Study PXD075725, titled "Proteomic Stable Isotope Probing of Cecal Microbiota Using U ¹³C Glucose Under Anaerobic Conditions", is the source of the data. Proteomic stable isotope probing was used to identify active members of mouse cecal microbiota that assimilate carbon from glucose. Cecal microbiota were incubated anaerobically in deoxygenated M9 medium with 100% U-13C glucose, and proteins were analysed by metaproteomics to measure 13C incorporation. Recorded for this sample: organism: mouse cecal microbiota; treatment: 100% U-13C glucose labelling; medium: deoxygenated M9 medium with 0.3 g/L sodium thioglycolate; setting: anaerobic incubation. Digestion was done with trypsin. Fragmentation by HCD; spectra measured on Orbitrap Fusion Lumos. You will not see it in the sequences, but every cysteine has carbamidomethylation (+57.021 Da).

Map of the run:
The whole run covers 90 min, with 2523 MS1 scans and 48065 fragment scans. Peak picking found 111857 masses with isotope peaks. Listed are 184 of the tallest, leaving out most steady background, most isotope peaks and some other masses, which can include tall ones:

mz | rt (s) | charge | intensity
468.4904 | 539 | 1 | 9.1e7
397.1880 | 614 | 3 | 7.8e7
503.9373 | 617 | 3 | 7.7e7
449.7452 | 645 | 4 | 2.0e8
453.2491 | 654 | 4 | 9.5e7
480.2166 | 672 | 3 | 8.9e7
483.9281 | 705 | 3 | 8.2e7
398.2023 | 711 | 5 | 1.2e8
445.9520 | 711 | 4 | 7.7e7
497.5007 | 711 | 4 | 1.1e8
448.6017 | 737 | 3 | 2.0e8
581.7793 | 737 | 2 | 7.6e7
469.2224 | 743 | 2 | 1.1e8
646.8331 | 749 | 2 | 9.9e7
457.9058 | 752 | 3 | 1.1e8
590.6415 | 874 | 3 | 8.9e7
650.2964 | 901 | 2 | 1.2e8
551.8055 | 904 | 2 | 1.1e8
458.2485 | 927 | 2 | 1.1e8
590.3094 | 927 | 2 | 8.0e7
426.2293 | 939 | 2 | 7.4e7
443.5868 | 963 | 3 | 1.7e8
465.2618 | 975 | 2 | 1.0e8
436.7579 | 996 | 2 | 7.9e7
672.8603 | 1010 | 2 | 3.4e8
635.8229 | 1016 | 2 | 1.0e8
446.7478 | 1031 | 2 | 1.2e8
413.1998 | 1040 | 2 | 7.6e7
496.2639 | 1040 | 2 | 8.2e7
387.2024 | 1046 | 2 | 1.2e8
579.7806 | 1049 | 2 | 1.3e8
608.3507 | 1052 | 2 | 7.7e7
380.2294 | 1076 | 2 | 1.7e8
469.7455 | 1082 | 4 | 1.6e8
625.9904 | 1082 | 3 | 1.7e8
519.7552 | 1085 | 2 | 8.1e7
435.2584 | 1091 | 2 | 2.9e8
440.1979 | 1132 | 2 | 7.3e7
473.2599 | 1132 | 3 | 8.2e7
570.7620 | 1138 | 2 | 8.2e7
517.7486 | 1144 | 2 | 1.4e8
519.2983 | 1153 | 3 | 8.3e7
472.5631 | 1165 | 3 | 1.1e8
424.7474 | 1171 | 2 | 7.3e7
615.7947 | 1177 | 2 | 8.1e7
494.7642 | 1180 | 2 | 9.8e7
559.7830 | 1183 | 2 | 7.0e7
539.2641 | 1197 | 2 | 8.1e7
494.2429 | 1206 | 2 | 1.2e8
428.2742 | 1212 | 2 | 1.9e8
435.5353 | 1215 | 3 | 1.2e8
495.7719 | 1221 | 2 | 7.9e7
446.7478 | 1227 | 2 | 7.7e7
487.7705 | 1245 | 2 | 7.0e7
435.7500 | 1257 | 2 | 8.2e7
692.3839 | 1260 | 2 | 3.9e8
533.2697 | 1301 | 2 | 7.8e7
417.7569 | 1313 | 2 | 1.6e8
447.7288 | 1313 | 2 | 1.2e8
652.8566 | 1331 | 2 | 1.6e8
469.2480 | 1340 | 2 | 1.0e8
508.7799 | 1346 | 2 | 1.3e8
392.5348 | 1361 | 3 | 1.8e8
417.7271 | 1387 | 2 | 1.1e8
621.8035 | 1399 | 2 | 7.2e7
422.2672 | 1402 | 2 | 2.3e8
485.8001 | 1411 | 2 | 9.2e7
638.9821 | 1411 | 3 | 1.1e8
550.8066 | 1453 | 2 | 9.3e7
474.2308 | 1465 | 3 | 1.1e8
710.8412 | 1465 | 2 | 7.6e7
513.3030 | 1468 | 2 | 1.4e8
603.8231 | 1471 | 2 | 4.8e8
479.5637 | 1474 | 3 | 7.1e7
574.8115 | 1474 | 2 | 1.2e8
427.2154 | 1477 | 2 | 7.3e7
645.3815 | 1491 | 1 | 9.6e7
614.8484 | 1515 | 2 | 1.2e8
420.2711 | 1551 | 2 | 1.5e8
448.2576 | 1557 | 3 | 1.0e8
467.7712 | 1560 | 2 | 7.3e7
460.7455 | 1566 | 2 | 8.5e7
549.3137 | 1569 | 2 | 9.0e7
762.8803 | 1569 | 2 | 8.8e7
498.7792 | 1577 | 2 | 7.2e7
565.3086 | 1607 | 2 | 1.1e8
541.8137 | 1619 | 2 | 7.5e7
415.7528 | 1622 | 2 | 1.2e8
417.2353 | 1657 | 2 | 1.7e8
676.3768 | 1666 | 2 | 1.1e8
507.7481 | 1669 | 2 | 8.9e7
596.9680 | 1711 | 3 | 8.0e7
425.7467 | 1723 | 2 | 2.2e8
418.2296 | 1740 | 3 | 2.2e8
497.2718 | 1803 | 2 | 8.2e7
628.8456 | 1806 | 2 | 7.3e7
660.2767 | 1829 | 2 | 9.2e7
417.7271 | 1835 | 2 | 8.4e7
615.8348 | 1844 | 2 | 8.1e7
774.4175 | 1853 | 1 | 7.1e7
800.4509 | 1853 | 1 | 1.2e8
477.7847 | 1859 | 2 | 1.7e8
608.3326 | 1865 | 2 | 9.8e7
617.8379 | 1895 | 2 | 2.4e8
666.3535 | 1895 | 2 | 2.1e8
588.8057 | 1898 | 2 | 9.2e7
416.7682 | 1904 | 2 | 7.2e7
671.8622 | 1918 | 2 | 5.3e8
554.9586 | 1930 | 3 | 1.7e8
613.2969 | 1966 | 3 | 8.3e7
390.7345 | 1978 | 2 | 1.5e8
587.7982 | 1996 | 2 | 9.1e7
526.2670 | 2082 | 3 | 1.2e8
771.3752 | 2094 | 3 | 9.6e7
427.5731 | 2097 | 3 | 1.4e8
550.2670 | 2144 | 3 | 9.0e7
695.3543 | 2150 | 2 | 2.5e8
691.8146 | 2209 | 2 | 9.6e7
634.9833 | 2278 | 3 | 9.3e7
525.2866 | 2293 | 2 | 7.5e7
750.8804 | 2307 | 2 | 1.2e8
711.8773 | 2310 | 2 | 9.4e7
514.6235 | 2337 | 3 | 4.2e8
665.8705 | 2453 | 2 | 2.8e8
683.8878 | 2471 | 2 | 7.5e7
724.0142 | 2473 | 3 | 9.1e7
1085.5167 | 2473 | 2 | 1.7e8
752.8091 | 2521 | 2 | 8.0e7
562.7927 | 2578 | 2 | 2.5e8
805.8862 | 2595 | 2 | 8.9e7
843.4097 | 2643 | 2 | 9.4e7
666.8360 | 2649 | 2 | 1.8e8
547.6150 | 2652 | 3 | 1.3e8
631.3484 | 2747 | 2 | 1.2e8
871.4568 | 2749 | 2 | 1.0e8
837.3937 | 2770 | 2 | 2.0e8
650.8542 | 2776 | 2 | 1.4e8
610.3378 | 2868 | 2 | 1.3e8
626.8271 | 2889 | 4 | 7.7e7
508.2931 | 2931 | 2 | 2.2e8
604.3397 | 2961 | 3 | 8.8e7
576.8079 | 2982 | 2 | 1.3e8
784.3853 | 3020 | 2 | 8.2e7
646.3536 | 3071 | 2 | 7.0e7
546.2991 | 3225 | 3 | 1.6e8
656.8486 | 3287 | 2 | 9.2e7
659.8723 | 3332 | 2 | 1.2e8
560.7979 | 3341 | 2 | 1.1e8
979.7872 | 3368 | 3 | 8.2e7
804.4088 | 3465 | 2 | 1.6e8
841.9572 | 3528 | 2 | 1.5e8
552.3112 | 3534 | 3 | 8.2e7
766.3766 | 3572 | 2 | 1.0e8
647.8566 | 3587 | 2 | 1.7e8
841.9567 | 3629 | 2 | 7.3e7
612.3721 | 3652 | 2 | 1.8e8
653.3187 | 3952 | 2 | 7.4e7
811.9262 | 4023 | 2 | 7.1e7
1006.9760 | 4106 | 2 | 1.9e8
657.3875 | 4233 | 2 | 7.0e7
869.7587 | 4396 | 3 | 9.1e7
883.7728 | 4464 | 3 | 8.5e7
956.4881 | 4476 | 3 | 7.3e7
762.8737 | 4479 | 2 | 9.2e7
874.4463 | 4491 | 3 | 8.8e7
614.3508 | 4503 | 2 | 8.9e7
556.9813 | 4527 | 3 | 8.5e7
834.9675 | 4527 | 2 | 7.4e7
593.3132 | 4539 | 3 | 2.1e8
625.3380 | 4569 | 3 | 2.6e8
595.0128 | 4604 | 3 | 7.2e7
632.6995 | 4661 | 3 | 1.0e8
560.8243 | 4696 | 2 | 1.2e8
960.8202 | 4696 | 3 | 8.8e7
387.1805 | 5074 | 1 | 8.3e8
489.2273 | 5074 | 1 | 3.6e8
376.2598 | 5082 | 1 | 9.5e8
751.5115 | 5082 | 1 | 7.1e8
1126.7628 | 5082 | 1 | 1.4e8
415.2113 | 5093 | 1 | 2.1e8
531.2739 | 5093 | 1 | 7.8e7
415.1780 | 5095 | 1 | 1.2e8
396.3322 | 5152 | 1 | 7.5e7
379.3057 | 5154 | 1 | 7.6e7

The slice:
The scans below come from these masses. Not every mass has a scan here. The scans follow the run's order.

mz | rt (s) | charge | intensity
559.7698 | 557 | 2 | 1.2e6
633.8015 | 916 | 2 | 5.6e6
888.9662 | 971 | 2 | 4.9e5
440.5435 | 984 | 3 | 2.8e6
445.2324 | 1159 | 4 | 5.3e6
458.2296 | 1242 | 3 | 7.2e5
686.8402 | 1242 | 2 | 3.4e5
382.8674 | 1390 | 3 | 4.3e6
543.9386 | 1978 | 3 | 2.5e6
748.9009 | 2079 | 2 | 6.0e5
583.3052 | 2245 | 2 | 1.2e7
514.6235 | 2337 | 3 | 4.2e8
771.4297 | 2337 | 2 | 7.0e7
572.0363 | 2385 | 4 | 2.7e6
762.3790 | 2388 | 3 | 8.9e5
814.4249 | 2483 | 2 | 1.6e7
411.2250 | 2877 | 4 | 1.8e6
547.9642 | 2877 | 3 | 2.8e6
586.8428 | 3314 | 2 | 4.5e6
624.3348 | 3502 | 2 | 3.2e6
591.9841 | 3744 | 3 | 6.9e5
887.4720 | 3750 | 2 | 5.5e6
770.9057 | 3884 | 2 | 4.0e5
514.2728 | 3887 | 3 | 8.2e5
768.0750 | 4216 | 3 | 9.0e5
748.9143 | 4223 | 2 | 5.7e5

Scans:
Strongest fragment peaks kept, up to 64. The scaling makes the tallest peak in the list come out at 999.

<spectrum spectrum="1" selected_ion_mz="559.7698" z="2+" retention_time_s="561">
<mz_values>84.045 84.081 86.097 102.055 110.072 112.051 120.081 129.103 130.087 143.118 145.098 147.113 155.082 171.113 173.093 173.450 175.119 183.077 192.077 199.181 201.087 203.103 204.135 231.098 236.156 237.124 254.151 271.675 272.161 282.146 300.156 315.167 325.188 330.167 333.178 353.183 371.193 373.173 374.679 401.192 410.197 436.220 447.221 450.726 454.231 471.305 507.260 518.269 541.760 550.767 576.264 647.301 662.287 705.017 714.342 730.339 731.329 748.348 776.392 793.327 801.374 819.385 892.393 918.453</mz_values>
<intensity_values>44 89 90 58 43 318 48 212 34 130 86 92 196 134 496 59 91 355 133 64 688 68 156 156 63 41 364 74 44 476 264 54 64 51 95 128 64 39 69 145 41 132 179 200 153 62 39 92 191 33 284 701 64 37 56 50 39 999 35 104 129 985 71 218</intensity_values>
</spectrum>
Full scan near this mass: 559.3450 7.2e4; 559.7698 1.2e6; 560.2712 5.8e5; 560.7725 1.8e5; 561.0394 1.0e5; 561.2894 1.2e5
Peptide candidates: {"EAVATAENEGK": "99%"}
What each peak is: [(84.05, "immonium E-H2O"), (84.08, "immonium K-NH3"), (102.06, "a1"), (129.10, "y1-H2O"), (130.09, "y1-NH3"), (143.12, "internal-AV-CO"), (147.11, "y1"), (171.11, "internal-AV"), (173.09, "a2"), (183.08, "b2-H2O"), (201.09, "b2"), (204.14, "y2"), (272.16, "a3"), (282.15, "b3-H2O"), (300.16, "b3"), (315.17, "y3-H2O"), (333.18, "y3"), (353.18, "b4-H2O"), (371.19, "b4"), (373.17, "internal-ATAE"), (374.68, "y7^2+"), (401.19, "y8-H2O^2+"), (410.20, "y8^2+"), (447.22, "y4"), (450.73, "y9-H2O^2+"), (454.23, "b5-H2O"), (550.77, "precursor-H2O^2+"), (576.26, "y5"), (647.30, "y6"), (730.34, "y7-H2O"), (731.33, "y7-NH3"), (748.35, "y7"), (801.37, "y8-H2O"), (819.39, "y8"), (918.45, "y9")]

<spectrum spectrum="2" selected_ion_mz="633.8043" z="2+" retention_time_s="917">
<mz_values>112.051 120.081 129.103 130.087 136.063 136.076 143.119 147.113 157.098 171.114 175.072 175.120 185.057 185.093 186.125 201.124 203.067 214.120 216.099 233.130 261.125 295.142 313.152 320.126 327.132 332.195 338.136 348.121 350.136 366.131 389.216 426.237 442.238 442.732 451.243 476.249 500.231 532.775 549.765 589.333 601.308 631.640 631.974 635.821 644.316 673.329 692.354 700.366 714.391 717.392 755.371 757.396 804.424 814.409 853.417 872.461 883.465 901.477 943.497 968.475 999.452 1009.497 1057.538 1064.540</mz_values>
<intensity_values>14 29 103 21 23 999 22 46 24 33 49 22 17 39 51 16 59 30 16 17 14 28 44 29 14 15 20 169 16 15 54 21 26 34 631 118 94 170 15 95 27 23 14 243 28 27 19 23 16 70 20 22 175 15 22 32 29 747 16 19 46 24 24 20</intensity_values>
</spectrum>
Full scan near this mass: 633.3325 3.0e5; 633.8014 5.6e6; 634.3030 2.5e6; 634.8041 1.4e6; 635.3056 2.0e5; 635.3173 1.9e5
Peptide candidates: {"DSYPSQLSGGQK": "99%"}
What each peak is: [(129.10, "y1-H2O"), (130.09, "y1-NH3"), (136.08, "immonium Y"), (147.11, "y1"), (157.10, "internal-PS-CO"), (175.07, "a2"), (185.06, "b2-H2O"), (185.09, "internal-PS"), (201.12, "internal-LS"), (203.07, "b2"), (216.10, "internal-SQ"), (233.13, "internal-YP-CO"), (261.13, "internal-YP"), (295.14, "internal-PSQ-H2O"), (313.15, "internal-PSQ"), (332.20, "y3"), (338.14, "a3"), (348.12, "b3-H2O"), (366.13, "b3"), (389.22, "y4"), (426.24, "internal-PSQL"), (442.24, "y9-H2O^2+"), (442.73, "y9-NH3^2+"), (451.24, "y9^2+"), (476.25, "y5"), (532.78, "y10^2+"), (589.33, "y6"), (700.37, "y7-NH3"), (717.39, "y7"), (804.42, "y8"), (883.47, "y9-H2O"), (901.48, "y9"), (1064.54, "y10")]

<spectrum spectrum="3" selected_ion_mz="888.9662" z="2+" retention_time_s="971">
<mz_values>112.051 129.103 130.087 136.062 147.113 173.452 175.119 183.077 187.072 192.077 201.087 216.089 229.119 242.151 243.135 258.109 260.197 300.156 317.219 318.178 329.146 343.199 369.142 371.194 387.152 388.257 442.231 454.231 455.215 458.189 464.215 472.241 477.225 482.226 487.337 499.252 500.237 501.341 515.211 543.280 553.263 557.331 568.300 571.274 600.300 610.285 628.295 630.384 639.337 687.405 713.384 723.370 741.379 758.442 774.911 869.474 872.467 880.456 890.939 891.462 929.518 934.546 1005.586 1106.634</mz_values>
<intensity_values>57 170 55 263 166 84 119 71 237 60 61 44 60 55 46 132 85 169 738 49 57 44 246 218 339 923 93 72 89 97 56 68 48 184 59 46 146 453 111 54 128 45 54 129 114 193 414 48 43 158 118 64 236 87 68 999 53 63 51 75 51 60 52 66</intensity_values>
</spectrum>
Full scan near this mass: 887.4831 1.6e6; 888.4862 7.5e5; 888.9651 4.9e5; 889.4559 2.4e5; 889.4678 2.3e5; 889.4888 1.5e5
Peptide candidates: {"VEAENGATAGKFDLAKR": "90%"}
What each peak is: [(175.12, "y1"), (229.12, "b2"), (300.16, "b3"), (487.34, "y4"), (774.91, "y15^2+"), (880.46, "precursor-NH3^2+"), (934.55, "y8"), (1005.59, "y9"), (1106.63, "y10")]

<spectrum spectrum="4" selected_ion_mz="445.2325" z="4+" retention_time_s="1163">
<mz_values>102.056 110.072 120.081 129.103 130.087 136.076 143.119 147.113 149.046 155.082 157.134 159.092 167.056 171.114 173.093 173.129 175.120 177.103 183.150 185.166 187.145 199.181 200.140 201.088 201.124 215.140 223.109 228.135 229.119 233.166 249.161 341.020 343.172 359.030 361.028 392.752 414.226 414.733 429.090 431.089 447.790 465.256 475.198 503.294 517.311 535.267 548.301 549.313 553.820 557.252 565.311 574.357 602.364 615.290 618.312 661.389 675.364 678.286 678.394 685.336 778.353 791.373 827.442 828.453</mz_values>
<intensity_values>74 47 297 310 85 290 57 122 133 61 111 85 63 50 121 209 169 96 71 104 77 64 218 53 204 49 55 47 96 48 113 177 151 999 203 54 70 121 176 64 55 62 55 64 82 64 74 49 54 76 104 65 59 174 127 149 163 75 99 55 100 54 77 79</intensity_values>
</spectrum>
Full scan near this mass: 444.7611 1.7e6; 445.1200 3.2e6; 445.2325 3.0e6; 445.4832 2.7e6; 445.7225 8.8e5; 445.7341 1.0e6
Peptide candidates: {"VEAEN[+0.9840]GATAGKFDLAKR": "65%"}
What each peak is: [(102.06, "immonium E"), (120.08, "immonium F"), (175.12, "y1"), (201.12, "a2"), (229.12, "b2"), (503.29, "y9^2+"), (535.27, "b16^3+"), (553.82, "y10^2+"), (602.36, "y5"), (675.36, "y13^2+")]

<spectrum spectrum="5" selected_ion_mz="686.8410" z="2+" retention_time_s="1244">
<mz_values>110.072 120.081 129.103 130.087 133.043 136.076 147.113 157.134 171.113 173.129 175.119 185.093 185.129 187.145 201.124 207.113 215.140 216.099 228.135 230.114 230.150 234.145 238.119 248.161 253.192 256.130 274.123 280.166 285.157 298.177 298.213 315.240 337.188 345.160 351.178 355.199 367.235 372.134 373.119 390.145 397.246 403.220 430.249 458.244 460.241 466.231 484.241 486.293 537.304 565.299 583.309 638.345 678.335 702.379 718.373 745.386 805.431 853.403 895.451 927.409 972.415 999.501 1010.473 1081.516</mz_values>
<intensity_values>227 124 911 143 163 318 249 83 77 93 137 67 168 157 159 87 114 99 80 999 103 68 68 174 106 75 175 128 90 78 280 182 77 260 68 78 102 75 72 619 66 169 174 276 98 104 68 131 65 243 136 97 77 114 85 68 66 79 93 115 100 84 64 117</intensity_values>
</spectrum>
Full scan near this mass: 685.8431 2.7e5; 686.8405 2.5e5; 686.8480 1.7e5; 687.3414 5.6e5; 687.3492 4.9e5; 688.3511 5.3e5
Peptide candidates: {"KYADGGFGSLETK": "90%"}
What each peak is: [(120.08, "immonium F"), (129.10, "y1-H2O"), (130.09, "y1-NH3"), (136.08, "immonium Y"), (147.11, "y1"), (230.15, "y2-H2O"), (248.16, "y2"), (678.34, "precursor-NH3^2+"), (895.45, "y9"), (1010.47, "y10"), (1081.52, "y11")]

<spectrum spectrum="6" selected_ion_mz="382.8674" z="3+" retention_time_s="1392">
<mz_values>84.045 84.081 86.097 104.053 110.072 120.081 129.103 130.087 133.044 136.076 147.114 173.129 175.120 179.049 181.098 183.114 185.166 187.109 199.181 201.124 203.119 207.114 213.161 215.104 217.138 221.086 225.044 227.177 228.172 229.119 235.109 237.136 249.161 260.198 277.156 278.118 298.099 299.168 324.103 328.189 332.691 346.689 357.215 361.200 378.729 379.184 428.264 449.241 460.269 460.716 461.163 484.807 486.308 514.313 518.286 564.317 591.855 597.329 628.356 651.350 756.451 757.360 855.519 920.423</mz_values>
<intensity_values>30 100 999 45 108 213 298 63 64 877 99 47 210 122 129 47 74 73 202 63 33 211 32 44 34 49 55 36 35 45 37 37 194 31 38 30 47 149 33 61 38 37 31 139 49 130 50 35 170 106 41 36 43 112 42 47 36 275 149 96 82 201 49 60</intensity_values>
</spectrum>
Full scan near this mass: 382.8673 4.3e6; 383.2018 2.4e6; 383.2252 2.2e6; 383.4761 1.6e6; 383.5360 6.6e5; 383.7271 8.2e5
Peptide candidates: {"IIYCHVWR": "99%"}
What each peak is: [(86.10, "immonium L/I"), (110.07, "immonium H"), (133.04, "immonium C(cam)"), (136.08, "immonium Y"), (175.12, "y1"), (199.18, "a2"), (227.18, "b2"), (237.14, "internal-HV"), (249.16, "internal-IY-CO"), (277.16, "internal-IY"), (298.10, "internal-CH"), (299.17, "y4^2+"), (324.10, "internal-YC"), (361.20, "y2"), (379.18, "y5^2+"), (460.27, "y3"), (460.72, "y6^2+"), (461.16, "internal-YCH"), (597.33, "y4"), (757.36, "y5"), (920.42, "y6")]

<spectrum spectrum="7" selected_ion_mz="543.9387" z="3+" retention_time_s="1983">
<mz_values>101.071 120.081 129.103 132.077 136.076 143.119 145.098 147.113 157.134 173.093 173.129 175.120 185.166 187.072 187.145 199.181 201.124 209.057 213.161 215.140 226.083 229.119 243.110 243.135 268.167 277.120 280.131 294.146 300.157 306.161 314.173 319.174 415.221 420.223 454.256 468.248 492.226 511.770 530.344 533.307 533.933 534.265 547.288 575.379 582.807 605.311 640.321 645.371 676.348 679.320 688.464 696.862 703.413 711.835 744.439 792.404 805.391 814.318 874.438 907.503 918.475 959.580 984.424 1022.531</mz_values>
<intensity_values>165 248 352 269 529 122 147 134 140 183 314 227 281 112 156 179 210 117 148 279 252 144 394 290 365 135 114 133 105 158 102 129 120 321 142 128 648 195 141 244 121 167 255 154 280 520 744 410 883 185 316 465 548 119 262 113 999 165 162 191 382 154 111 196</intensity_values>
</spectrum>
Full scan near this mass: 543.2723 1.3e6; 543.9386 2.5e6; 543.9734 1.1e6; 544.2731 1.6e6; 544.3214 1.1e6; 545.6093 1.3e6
Peptide candidates: {"AGAGVNNIPLDACAER at M+2": "20%", "FGLEHFHDPKTGSR at M+2": "15%"}
What each peak is (top candidate): [(101.07, "a2"), (175.12, "y1"), (907.50, "b10"), (1022.53, "b11")]

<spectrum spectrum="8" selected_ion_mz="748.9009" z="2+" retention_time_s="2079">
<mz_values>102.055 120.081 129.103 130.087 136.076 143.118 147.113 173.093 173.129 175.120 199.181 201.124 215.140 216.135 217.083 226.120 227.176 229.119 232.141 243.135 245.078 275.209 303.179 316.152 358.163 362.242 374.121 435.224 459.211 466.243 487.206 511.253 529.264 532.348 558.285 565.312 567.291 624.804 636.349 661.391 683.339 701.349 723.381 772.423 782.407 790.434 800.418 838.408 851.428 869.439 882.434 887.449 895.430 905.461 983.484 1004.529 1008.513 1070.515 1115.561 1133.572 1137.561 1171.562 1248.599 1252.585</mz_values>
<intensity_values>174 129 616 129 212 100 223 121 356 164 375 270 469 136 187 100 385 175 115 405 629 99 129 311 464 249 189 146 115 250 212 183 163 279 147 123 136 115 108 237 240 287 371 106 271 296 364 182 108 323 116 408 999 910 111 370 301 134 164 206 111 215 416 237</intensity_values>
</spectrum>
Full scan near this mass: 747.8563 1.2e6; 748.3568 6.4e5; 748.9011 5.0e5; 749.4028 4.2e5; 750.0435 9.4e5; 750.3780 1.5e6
Peptide candidates: {"LLVTSTSEVYGTAR": "90%"}
What each peak is: [(102.06, "immonium E"), (136.08, "immonium Y"), (175.12, "y1"), (199.18, "a2"), (227.18, "b2"), (567.29, "y5"), (882.43, "y8"), (983.48, "y9"), (1070.52, "y10"), (1171.56, "y11")]

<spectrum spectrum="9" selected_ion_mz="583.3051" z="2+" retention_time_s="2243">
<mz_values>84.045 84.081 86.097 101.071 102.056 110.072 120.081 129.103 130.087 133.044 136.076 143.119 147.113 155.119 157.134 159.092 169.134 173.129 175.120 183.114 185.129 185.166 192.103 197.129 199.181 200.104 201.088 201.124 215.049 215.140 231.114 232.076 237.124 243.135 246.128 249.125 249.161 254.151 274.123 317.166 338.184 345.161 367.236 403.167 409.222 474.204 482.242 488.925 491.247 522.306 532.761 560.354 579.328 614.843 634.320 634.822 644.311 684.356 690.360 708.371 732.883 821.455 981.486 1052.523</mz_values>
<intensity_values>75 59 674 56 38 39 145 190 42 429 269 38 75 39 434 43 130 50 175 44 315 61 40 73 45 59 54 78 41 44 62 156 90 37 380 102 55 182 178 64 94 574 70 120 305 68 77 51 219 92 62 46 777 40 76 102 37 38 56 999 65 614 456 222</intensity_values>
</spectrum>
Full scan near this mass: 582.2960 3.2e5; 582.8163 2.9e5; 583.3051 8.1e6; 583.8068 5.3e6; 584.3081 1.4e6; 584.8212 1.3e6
Peptide candidates: {"IACLEGIAYR": "99%"}
What each peak is: [(84.05, "immonium E-H2O"), (86.10, "immonium L/I"), (102.06, "immonium E"), (133.04, "immonium C(cam)"), (136.08, "immonium Y"), (157.13, "a2"), (175.12, "y1"), (185.13, "b2"), (215.14, "internal-LE-CO"), (232.08, "internal-AC"), (243.14, "internal-LE"), (246.13, "internal-CL-CO"), (274.12, "internal-CL"), (317.17, "a3"), (338.18, "y2"), (345.16, "b3"), (403.17, "internal-CLE"), (409.22, "y3"), (474.20, "internal-ACLE"), (482.24, "y8-H2O^2+"), (491.25, "y8^2+"), (522.31, "y4"), (579.33, "y5"), (644.31, "b6"), (690.36, "y6-H2O"), (708.37, "y6"), (821.46, "y7"), (981.49, "y8"), (1052.52, "y9")]

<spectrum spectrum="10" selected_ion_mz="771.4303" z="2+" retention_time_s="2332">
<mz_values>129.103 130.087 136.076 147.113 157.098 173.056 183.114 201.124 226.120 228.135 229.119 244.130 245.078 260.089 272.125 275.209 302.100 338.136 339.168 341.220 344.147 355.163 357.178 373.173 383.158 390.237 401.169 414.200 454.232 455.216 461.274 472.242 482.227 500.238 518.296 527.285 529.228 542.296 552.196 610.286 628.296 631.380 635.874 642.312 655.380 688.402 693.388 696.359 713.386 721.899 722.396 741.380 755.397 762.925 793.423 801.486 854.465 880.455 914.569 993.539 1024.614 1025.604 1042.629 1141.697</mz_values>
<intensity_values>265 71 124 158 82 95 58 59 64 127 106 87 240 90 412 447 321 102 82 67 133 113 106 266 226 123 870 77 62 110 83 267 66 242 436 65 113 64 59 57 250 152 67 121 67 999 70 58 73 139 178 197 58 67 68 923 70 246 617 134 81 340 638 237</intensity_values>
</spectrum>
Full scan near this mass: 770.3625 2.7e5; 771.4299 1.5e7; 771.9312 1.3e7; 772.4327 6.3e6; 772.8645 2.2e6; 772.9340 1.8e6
Peptide candidates: {"VGDEVQILGLGADKK": "99%"}
What each peak is: [(129.10, "a2"), (130.09, "y1-NH3"), (147.11, "y1"), (157.10, "b2"), (173.06, "internal-GD"), (201.12, "internal-EV-CO"), (228.14, "internal-VQ"), (229.12, "internal-EV"), (244.13, "a3"), (245.08, "internal-DE"), (272.13, "b3"), (275.21, "y2"), (302.10, "internal-GDE"), (339.17, "internal-EVQ-H2O"), (341.22, "internal-VQI"), (344.15, "internal-DEV"), (357.18, "internal-EVQ"), (373.17, "a4"), (383.16, "b4-H2O"), (390.24, "y3"), (401.17, "b4"), (461.27, "y4"), (472.24, "a5"), (482.23, "b5-H2O"), (500.24, "b5"), (518.30, "y5"), (610.29, "b6-H2O"), (628.30, "b6"), (631.38, "y6"), (635.87, "y12^2+"), (688.40, "y7"), (693.39, "y13^2+"), (713.39, "y14-NH3^2+"), (721.90, "y14^2+"), (722.40, "y14^2+ M+1"), (741.38, "b7"), (762.93, "precursor-NH3^2+"), (801.49, "y8"), (854.47, "b8"), (914.57, "y9"), (1024.61, "y10-H2O"), (1025.60, "y10-NH3"), (1042.63, "y10"), (1141.70, "y11")]

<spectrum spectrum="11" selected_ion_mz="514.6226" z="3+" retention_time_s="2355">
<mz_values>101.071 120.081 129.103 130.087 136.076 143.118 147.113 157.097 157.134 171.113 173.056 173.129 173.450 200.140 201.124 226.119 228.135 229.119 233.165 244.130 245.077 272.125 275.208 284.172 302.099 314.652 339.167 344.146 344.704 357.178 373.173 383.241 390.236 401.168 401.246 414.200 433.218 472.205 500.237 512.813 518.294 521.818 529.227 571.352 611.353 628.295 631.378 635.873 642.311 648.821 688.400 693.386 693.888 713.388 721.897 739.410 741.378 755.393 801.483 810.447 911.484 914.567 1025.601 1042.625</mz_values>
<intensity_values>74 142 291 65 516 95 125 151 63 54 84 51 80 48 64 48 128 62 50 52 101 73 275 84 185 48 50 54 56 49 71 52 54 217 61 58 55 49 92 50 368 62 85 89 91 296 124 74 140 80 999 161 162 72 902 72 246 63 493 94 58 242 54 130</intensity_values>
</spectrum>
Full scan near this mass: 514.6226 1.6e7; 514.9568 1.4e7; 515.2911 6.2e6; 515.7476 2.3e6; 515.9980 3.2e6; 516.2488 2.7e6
The same neutral mass as scan 10, at another charge and at about the same time. Recurring here: scan 10's y6, y7, y8, y9, y10, y12^2+, y13^2+ and y14^2+.
Peptide candidates: {"VGDEVQILGLGADKK": "99%"}
What each peak is: [(101.07, "immonium Q"), (129.10, "a2"), (130.09, "y1-NH3"), (143.12, "internal-LG-CO"), (147.11, "y1"), (157.10, "b2"), (171.11, "internal-LG"), (173.06, "internal-GD"), (200.14, "internal-VQ-CO"), (201.12, "internal-EV-CO"), (228.14, "internal-VQ"), (229.12, "internal-EV"), (244.13, "a3"), (245.08, "internal-DE"), (272.13, "b3"), (275.21, "y2"), (302.10, "internal-GDE"), (339.17, "internal-EVQ-H2O"), (344.15, "internal-DEV"), (344.70, "y7^2+"), (357.18, "internal-EVQ"), (373.17, "a4"), (390.24, "y3"), (401.17, "b4"), (401.25, "y8^2+"), (472.21, "internal-DEVQ"), (500.24, "b5"), (512.81, "y10-H2O^2+"), (518.29, "y5"), (521.82, "y10^2+"), (571.35, "y11^2+"), (628.30, "b6"), (631.38, "y6"), (635.87, "y12^2+"), (688.40, "y7"), (693.39, "y13^2+"), (693.89, "y13^2+ M+1"), (713.39, "y14-NH3^2+"), (721.90, "y14^2+"), (741.38, "b7"), (801.48, "y8"), (911.48, "b9"), (914.57, "y9"), (1025.60, "y10-NH3"), (1042.63, "y10")]

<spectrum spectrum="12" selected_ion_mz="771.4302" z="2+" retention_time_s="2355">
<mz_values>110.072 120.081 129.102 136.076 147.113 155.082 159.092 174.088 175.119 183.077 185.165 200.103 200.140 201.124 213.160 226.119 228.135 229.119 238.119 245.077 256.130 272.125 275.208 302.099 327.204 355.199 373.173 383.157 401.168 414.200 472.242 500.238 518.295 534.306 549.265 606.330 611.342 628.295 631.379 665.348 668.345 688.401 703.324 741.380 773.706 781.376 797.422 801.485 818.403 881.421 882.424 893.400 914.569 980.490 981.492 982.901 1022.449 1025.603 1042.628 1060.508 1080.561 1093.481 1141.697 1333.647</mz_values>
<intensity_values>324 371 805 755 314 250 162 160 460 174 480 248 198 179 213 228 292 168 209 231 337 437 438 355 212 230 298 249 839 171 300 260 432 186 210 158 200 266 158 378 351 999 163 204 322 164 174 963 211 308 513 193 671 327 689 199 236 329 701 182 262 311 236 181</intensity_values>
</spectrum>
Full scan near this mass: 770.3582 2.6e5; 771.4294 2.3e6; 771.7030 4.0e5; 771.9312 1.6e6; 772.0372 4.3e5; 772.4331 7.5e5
The same neutral mass as scan 11, in a different charge state and at about the same time. Shared peaks include that scan's y1, y2, y5, y6, y7, y8, y9 and y10.
Peptide candidates: {"VGDEVQILGLGADKK": "99%"}
What each peak is: [(129.10, "a2"), (147.11, "y1"), (228.14, "internal-GLG"), (272.13, "b3"), (275.21, "y2"), (302.10, "internal-GDE"), (373.17, "a4"), (383.16, "b4-H2O"), (401.17, "b4"), (472.24, "a5"), (500.24, "b5"), (518.30, "y5"), (628.30, "b6"), (631.38, "y6"), (688.40, "y7"), (741.38, "b7"), (801.49, "y8"), (914.57, "y9"), (1025.60, "y10-NH3"), (1042.63, "y10"), (1141.70, "y11")]

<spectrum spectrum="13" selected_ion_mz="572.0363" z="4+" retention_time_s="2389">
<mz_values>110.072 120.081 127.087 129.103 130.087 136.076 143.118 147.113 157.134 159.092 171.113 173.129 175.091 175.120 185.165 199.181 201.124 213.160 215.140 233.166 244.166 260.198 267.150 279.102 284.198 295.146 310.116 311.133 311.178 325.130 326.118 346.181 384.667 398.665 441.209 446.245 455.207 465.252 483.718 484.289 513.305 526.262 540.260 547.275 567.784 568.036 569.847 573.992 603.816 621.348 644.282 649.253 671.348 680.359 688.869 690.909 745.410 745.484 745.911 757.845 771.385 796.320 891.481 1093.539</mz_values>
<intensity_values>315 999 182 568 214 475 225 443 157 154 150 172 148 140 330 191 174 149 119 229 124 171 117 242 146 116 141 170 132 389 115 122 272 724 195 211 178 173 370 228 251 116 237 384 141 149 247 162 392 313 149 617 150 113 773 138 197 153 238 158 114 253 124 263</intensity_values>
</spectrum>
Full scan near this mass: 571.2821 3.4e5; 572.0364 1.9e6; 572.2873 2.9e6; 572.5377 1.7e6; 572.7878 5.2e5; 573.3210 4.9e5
Peptide candidates: {"DGHAMHFIGLLSDGNVHSHIK": "99%"}
What each peak is: [(110.07, "immonium H"), (120.08, "immonium F"), (129.10, "y1-H2O"), (130.09, "y1-NH3"), (143.12, "internal-IG-CO"), (147.11, "y1"), (171.11, "internal-IG"), (173.13, "internal-LS-CO"), (201.12, "internal-LS"), (260.20, "y2"), (284.20, "internal-IGL"), (310.12, "b3"), (311.18, "y5^2+"), (325.13, "b6^2+"), (398.67, "b7^2+"), (446.25, "y8^2+"), (455.21, "b8^2+"), (483.72, "b9^2+"), (484.29, "y4"), (540.26, "b10^2+"), (547.28, "y10^2+"), (567.78, "precursor-NH3^4+"), (568.04, "precursor-NH3^4+ M+1"), (603.82, "y11^2+"), (621.35, "y5"), (649.25, "b6"), (680.36, "y13-NH3^2+"), (688.87, "y13^2+"), (745.41, "y14^2+"), (745.91, "y14^2+ M+1"), (796.32, "b7"), (891.48, "y8"), (1093.54, "y10")]

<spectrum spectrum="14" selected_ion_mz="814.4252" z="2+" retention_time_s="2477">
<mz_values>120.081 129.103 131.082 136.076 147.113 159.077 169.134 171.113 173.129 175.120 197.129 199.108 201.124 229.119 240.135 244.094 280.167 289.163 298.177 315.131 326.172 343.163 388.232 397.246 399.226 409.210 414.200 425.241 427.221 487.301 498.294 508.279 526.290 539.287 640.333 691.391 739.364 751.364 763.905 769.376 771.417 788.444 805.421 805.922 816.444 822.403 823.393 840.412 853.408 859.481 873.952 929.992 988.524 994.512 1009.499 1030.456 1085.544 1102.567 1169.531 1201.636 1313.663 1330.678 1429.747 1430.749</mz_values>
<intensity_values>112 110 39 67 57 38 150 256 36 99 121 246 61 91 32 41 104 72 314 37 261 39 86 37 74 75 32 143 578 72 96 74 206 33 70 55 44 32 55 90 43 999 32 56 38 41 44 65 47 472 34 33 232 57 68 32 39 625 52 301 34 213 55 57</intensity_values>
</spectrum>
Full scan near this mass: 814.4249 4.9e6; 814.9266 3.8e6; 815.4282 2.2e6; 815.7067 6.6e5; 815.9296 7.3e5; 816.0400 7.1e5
Peptide candidates: {"TPVEVNEAPGFVVNR": "75%"}
What each peak is: [(120.08, "immonium F"), (169.13, "internal-PV-CO"), (171.11, "a2"), (175.12, "y1"), (197.13, "internal-PV"), (199.11, "b2"), (201.12, "internal-VE-CO"), (229.12, "internal-VE"), (244.09, "internal-NE"), (280.17, "b3-H2O"), (289.16, "y2"), (298.18, "b3"), (315.13, "internal-NEA"), (326.17, "internal-PVE"), (343.16, "internal-EVN"), (388.23, "y3"), (399.23, "a4"), (409.21, "b4-H2O"), (414.20, "internal-VNEA"), (425.24, "internal-PVEV"), (427.22, "b4"), (487.30, "y4"), (498.29, "a5"), (508.28, "b5-H2O"), (526.29, "b5"), (539.29, "internal-PVEVN"), (640.33, "b6"), (691.39, "y6"), (751.36, "b7-H2O"), (763.91, "y14^2+"), (769.38, "b7"), (771.42, "y7-NH3"), (788.44, "y7"), (805.42, "precursor-H2O^2+"), (805.92, "precursor-NH3^2+"), (822.40, "b8-H2O"), (823.39, "b8-NH3"), (840.41, "b8"), (859.48, "y8"), (988.52, "y9"), (1085.54, "y10-NH3"), (1102.57, "y10"), (1201.64, "y11"), (1313.66, "y12-NH3"), (1330.68, "y12"), (1429.75, "y13"), (1430.75, "y13 M+1")]

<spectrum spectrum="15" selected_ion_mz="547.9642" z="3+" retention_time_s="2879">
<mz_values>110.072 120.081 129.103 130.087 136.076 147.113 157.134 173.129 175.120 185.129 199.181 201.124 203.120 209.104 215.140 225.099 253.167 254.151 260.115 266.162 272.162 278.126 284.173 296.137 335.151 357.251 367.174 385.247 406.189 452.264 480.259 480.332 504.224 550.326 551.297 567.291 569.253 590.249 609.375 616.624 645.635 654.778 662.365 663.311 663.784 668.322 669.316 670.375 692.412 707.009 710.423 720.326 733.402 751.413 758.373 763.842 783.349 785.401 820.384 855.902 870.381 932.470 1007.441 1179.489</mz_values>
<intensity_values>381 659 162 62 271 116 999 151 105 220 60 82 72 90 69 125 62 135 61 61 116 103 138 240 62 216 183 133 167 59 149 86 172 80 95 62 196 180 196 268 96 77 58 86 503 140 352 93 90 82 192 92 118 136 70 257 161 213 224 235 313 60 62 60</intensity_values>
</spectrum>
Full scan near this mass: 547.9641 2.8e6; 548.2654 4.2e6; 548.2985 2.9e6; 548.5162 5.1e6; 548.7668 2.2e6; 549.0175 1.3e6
Peptide candidates: {"IRPIETFDCLIHK": "99%"}
What each peak is: [(110.07, "immonium H"), (120.08, "immonium F"), (129.10, "y1-H2O"), (130.09, "y1-NH3"), (147.11, "y1"), (175.12, "b3-H2O^2+"), (253.17, "b2-NH3"), (266.16, "y2-H2O"), (284.17, "y2"), (480.33, "b4"), (609.38, "b5"), (670.38, "y5"), (692.41, "b6-H2O"), (710.42, "b6"), (785.40, "y6"), (932.47, "y7")]

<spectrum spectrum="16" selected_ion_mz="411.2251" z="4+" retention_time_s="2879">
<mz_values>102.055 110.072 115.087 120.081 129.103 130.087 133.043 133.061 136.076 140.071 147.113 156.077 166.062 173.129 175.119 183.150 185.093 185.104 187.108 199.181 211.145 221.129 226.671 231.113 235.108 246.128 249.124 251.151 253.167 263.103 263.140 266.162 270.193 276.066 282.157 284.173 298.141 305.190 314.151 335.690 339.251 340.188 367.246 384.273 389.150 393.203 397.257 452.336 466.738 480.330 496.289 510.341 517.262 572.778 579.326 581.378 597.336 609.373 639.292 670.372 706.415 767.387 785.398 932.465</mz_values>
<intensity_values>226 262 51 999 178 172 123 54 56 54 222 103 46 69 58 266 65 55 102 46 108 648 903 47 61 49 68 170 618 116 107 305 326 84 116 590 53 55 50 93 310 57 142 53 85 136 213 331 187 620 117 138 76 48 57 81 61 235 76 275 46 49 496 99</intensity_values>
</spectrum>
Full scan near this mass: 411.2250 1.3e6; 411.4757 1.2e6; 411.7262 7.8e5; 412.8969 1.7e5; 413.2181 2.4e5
Same neutral mass as scan 15, in a different charge state and at about the same time. Recurring here: scan 15's b4, b5, y1, y2, y5, y6 and y7.
Peptide candidates: {"IRPIETFDCLIHK": "99%"}
What each peak is: [(102.06, "immonium E"), (110.07, "immonium H"), (120.08, "immonium F"), (129.10, "y1-H2O"), (130.09, "y1-NH3"), (133.04, "immonium C(cam)"), (147.11, "y1"), (175.12, "b3-H2O^2+"), (183.15, "internal-PI-CO"), (211.15, "internal-PI"), (221.13, "internal-TF-CO"), (231.11, "internal-TF-H2O"), (235.11, "internal-FD-CO"), (249.12, "internal-TF"), (251.15, "internal-IH"), (253.17, "b2-NH3"), (263.10, "internal-FD"), (266.16, "y2-H2O"), (270.19, "b2"), (276.07, "internal-DC"), (284.17, "y2"), (305.19, "b5^2+"), (335.69, "y5^2+"), (339.25, "a3"), (340.19, "internal-PIE"), (367.25, "b3"), (389.15, "internal-DCL"), (393.20, "y6^2+"), (397.26, "y3"), (452.34, "a4"), (466.74, "y7^2+"), (480.33, "b4"), (496.29, "internal-RPIE"), (510.34, "y4"), (517.26, "y8^2+"), (572.78, "y9-H2O^2+"), (581.38, "a5"), (609.37, "b5"), (670.37, "y5"), (767.39, "y6-H2O"), (785.40, "y6"), (932.47, "y7")]

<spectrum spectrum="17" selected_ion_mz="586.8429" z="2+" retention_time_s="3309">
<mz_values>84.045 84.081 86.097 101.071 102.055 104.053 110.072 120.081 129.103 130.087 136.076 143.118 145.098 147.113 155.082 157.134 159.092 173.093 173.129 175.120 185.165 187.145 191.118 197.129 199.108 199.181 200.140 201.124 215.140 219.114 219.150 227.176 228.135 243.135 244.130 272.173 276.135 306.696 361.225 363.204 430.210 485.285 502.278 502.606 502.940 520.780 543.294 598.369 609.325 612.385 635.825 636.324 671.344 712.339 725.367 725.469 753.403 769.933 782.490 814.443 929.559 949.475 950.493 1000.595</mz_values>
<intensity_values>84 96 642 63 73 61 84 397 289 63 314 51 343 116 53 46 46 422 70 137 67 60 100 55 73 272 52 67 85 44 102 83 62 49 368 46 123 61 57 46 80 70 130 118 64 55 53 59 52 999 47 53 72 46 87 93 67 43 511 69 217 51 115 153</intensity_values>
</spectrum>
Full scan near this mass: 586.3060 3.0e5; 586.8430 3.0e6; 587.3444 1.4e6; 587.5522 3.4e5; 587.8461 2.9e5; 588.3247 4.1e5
Peptide candidates: {"TAAFGLPVLQR": "99%"}
What each peak is: [(84.05, "immonium Q-NH3"), (86.10, "immonium L/I"), (101.07, "immonium Q"), (120.08, "immonium F"), (145.10, "a2"), (155.08, "b2-H2O"), (173.09, "b2"), (175.12, "y1"), (191.12, "internal-AF-CO"), (197.13, "internal-PV"), (219.11, "internal-AF"), (244.13, "b3"), (276.14, "internal-AFG"), (306.70, "y5^2+"), (430.21, "b5-H2O"), (543.29, "b6-H2O"), (612.39, "y5"), (725.47, "y6"), (782.49, "y7"), (929.56, "y8"), (1000.60, "y9")]

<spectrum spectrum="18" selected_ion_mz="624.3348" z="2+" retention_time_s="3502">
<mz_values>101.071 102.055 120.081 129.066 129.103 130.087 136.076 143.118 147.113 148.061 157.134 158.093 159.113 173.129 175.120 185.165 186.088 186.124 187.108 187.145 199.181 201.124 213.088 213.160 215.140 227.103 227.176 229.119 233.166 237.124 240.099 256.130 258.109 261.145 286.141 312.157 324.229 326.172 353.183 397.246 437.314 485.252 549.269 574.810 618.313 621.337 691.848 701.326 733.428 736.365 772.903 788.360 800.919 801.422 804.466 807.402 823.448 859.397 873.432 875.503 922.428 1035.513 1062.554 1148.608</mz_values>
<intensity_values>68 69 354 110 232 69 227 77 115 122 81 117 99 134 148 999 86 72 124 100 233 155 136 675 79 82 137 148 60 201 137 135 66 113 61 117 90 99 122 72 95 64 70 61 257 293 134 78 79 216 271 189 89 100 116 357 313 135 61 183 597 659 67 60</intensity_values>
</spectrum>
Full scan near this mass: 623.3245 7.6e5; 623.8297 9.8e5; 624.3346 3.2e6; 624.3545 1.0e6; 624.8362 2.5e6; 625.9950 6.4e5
Peptide candidates: {"VLLDADGELFR": "99%"}
What each peak is: [(102.06, "immonium E"), (120.08, "immonium F"), (158.09, "y1-NH3"), (175.12, "y1"), (185.17, "a2"), (199.18, "internal-LL-CO"), (201.12, "internal-LD-CO"), (213.16, "b2"), (227.18, "internal-LL"), (229.12, "internal-LD"), (621.34, "y5"), (736.37, "y6"), (807.40, "y7"), (922.43, "y8"), (1035.51, "y9"), (1148.61, "y10")]

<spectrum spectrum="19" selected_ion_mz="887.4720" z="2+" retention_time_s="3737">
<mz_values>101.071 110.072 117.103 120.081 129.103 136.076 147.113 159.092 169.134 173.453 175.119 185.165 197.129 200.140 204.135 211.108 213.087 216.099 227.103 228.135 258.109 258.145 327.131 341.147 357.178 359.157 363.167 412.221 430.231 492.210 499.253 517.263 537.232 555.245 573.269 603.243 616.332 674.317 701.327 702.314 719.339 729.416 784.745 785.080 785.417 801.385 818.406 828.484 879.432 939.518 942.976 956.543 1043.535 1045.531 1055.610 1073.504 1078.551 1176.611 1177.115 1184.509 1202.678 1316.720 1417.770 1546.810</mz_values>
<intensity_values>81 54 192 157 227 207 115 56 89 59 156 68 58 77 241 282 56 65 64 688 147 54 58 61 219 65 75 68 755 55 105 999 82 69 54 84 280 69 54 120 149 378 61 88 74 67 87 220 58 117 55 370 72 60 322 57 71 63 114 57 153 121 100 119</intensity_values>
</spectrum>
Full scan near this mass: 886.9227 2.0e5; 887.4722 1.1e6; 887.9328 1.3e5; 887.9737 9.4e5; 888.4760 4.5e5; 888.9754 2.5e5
Peptide candidates: {"VQETNFVQVLVSPEGK": "99%"}
What each peak is: [(101.07, "immonium Q"), (120.08, "immonium F"), (129.10, "y1-H2O"), (147.11, "y1"), (200.14, "a2"), (204.14, "y2"), (211.11, "b2-NH3"), (216.10, "internal-TN"), (227.10, "internal-PE"), (228.14, "b2"), (258.11, "internal-QE"), (341.15, "internal-QET-H2O"), (357.18, "b3"), (359.16, "internal-QET"), (363.17, "internal-TNF"), (412.22, "y4-H2O"), (430.23, "y4"), (492.21, "internal-ETNF"), (499.25, "y5-H2O"), (517.26, "y5"), (555.25, "b5-NH3"), (616.33, "y6"), (701.33, "b6-H2O"), (702.31, "b6-NH3"), (719.34, "b6"), (729.42, "y7"), (801.39, "b7-NH3"), (818.41, "b7"), (828.48, "y8"), (939.52, "y9-NH3"), (956.54, "y9"), (1045.53, "b9"), (1055.61, "y10"), (1202.68, "y11"), (1316.72, "y12"), (1417.77, "y13"), (1546.81, "y14")]

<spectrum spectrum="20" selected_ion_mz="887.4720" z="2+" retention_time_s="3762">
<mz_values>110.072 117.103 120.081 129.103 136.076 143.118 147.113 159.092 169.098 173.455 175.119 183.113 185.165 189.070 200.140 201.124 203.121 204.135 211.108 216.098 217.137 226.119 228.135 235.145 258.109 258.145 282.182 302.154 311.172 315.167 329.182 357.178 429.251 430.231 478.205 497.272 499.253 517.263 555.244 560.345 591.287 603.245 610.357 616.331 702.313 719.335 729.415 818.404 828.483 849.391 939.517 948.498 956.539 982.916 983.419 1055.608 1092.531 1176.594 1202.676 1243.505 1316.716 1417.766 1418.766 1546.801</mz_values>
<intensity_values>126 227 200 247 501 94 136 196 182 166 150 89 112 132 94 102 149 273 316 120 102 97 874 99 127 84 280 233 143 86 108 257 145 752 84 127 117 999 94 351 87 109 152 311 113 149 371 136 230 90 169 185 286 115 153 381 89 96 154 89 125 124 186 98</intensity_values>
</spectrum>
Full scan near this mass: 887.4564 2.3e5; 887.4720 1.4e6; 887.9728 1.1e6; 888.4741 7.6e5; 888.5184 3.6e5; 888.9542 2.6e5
Same precursor as scan 19 and at about the same time. Recurring here: that scan's y7, y8, y9, y10, y11, y12, y13 and y14.
Peptide candidates: {"VQETNFVQVLVSPEGK": "99%"}
What each peak is: [(120.08, "immonium F"), (129.10, "y1-H2O"), (147.11, "y1"), (200.14, "a2"), (204.14, "y2"), (211.11, "b2-NH3"), (216.10, "internal-TN"), (228.14, "b2"), (258.11, "internal-QE"), (315.17, "y3-H2O"), (329.18, "a3"), (357.18, "b3"), (430.23, "y4"), (499.25, "y5-H2O"), (517.26, "y5"), (555.24, "b5-NH3"), (616.33, "y6"), (702.31, "b6-NH3"), (719.34, "b6"), (729.42, "y7"), (818.40, "b7"), (828.48, "y8"), (939.52, "y9-NH3"), (956.54, "y9"), (1055.61, "y10"), (1202.68, "y11"), (1316.72, "y12"), (1417.77, "y13"), (1418.77, "y13 M+1"), (1546.80, "y14")]

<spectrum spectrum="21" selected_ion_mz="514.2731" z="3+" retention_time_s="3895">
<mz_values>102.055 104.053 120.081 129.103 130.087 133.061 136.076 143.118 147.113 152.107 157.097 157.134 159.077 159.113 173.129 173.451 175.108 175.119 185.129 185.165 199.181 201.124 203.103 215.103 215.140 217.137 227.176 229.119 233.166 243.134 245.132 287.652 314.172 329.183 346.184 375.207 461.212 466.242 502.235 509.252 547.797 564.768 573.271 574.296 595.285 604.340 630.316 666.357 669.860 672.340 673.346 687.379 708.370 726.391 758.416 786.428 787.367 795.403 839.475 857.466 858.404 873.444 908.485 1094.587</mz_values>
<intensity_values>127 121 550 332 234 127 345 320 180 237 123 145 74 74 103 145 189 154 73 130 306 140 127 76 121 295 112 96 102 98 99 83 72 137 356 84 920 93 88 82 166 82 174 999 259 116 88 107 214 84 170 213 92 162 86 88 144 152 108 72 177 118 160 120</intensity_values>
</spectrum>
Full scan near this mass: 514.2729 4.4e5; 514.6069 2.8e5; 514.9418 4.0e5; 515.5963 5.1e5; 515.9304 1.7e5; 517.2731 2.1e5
Peptide candidates: {"TTMISVLEESFRK": "99%"}
What each peak is: [(102.06, "immonium E"), (104.05, "immonium M"), (120.08, "immonium F"), (129.10, "y1-H2O"), (130.09, "y1-NH3"), (147.11, "y1"), (175.11, "a2"), (203.10, "b2"), (547.80, "y9^2+"), (604.34, "y10^2+"), (666.36, "y5"), (669.86, "y11^2+"), (795.40, "y6"), (908.49, "y7"), (1094.59, "y9")]

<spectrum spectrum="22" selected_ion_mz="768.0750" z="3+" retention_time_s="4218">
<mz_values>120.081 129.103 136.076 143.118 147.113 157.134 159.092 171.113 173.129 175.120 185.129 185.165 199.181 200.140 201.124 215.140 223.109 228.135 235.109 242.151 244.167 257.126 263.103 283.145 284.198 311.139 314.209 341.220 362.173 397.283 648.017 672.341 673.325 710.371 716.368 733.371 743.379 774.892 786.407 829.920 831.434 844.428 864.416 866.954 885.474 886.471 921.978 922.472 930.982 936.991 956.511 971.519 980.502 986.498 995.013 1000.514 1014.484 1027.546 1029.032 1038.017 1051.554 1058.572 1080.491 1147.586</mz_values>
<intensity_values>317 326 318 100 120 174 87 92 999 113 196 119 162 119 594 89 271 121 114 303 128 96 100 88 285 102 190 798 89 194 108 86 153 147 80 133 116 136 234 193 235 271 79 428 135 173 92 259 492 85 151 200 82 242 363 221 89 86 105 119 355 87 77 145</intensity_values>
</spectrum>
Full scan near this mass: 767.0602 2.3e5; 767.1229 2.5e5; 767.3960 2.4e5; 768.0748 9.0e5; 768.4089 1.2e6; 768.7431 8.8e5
Peptide candidates: unidentified

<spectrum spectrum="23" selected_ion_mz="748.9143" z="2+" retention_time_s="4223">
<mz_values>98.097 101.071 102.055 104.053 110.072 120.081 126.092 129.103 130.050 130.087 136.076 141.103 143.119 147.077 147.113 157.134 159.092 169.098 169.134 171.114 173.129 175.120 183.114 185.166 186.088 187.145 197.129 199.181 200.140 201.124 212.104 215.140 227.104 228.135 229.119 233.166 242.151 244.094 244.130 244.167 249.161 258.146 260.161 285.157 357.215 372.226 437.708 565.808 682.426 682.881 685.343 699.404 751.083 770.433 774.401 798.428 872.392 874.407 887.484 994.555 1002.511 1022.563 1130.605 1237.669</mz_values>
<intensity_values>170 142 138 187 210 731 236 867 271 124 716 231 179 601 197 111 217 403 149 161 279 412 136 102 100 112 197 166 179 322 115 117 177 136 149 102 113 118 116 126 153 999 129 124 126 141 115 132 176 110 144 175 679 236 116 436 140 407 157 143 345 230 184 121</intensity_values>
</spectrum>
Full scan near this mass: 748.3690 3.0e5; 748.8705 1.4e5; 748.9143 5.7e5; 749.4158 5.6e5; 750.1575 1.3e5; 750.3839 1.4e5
Peptide candidates: {"DRVWQIPVSVGLQ": "75%"}
What each peak is: [(101.07, "immonium Q"), (130.05, "y1-NH3"), (147.08, "y1"), (159.09, "immonium W"), (242.15, "y2-H2O"), (260.16, "y2"), (682.88, "y12-NH3^2+"), (685.34, "b5"), (699.40, "y7"), (770.43, "a6"), (798.43, "b6"), (994.56, "b8"), (1237.67, "b11")]

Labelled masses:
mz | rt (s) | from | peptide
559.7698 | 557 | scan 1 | EAVATAENEGK
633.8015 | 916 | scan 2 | DSYPSQLSGGQK
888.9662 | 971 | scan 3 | VEAENGATAGKFDLAKR
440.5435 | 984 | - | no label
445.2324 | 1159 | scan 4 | VEAEN[+0.9840]GATAGKFDLAKR (uncertain)
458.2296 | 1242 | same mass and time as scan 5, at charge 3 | KYADGGFGSLETK
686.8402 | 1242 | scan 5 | KYADGGFGSLETK
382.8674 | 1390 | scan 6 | IIYCHVWR
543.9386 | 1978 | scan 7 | AGAGVNNIPLDACAER at M+2 (only a guess)
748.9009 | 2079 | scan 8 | LLVTSTSEVYGTAR
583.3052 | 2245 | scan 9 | IACLEGIAYR
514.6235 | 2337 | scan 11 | VGDEVQILGLGADKK
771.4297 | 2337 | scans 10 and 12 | VGDEVQILGLGADKK
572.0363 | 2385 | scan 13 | DGHAMHFIGLLSDGNVHSHIK
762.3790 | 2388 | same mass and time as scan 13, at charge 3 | DGHAMHFIGLLSDGNVHSHIK
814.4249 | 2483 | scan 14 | TPVEVNEAPGFVVNR (uncertain)
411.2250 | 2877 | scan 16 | IRPIETFDCLIHK
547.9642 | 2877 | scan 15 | IRPIETFDCLIHK
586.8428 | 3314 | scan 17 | TAAFGLPVLQR
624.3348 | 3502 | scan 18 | VLLDADGELFR
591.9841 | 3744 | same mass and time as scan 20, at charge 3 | VQETNFVQVLVSPEGK
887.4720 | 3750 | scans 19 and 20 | VQETNFVQVLVSPEGK
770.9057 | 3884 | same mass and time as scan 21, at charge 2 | TTMISVLEESFRK
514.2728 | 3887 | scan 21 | TTMISVLEESFRK
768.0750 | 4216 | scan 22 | no label
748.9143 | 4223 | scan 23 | DRVWQIPVSVGLQ (uncertain)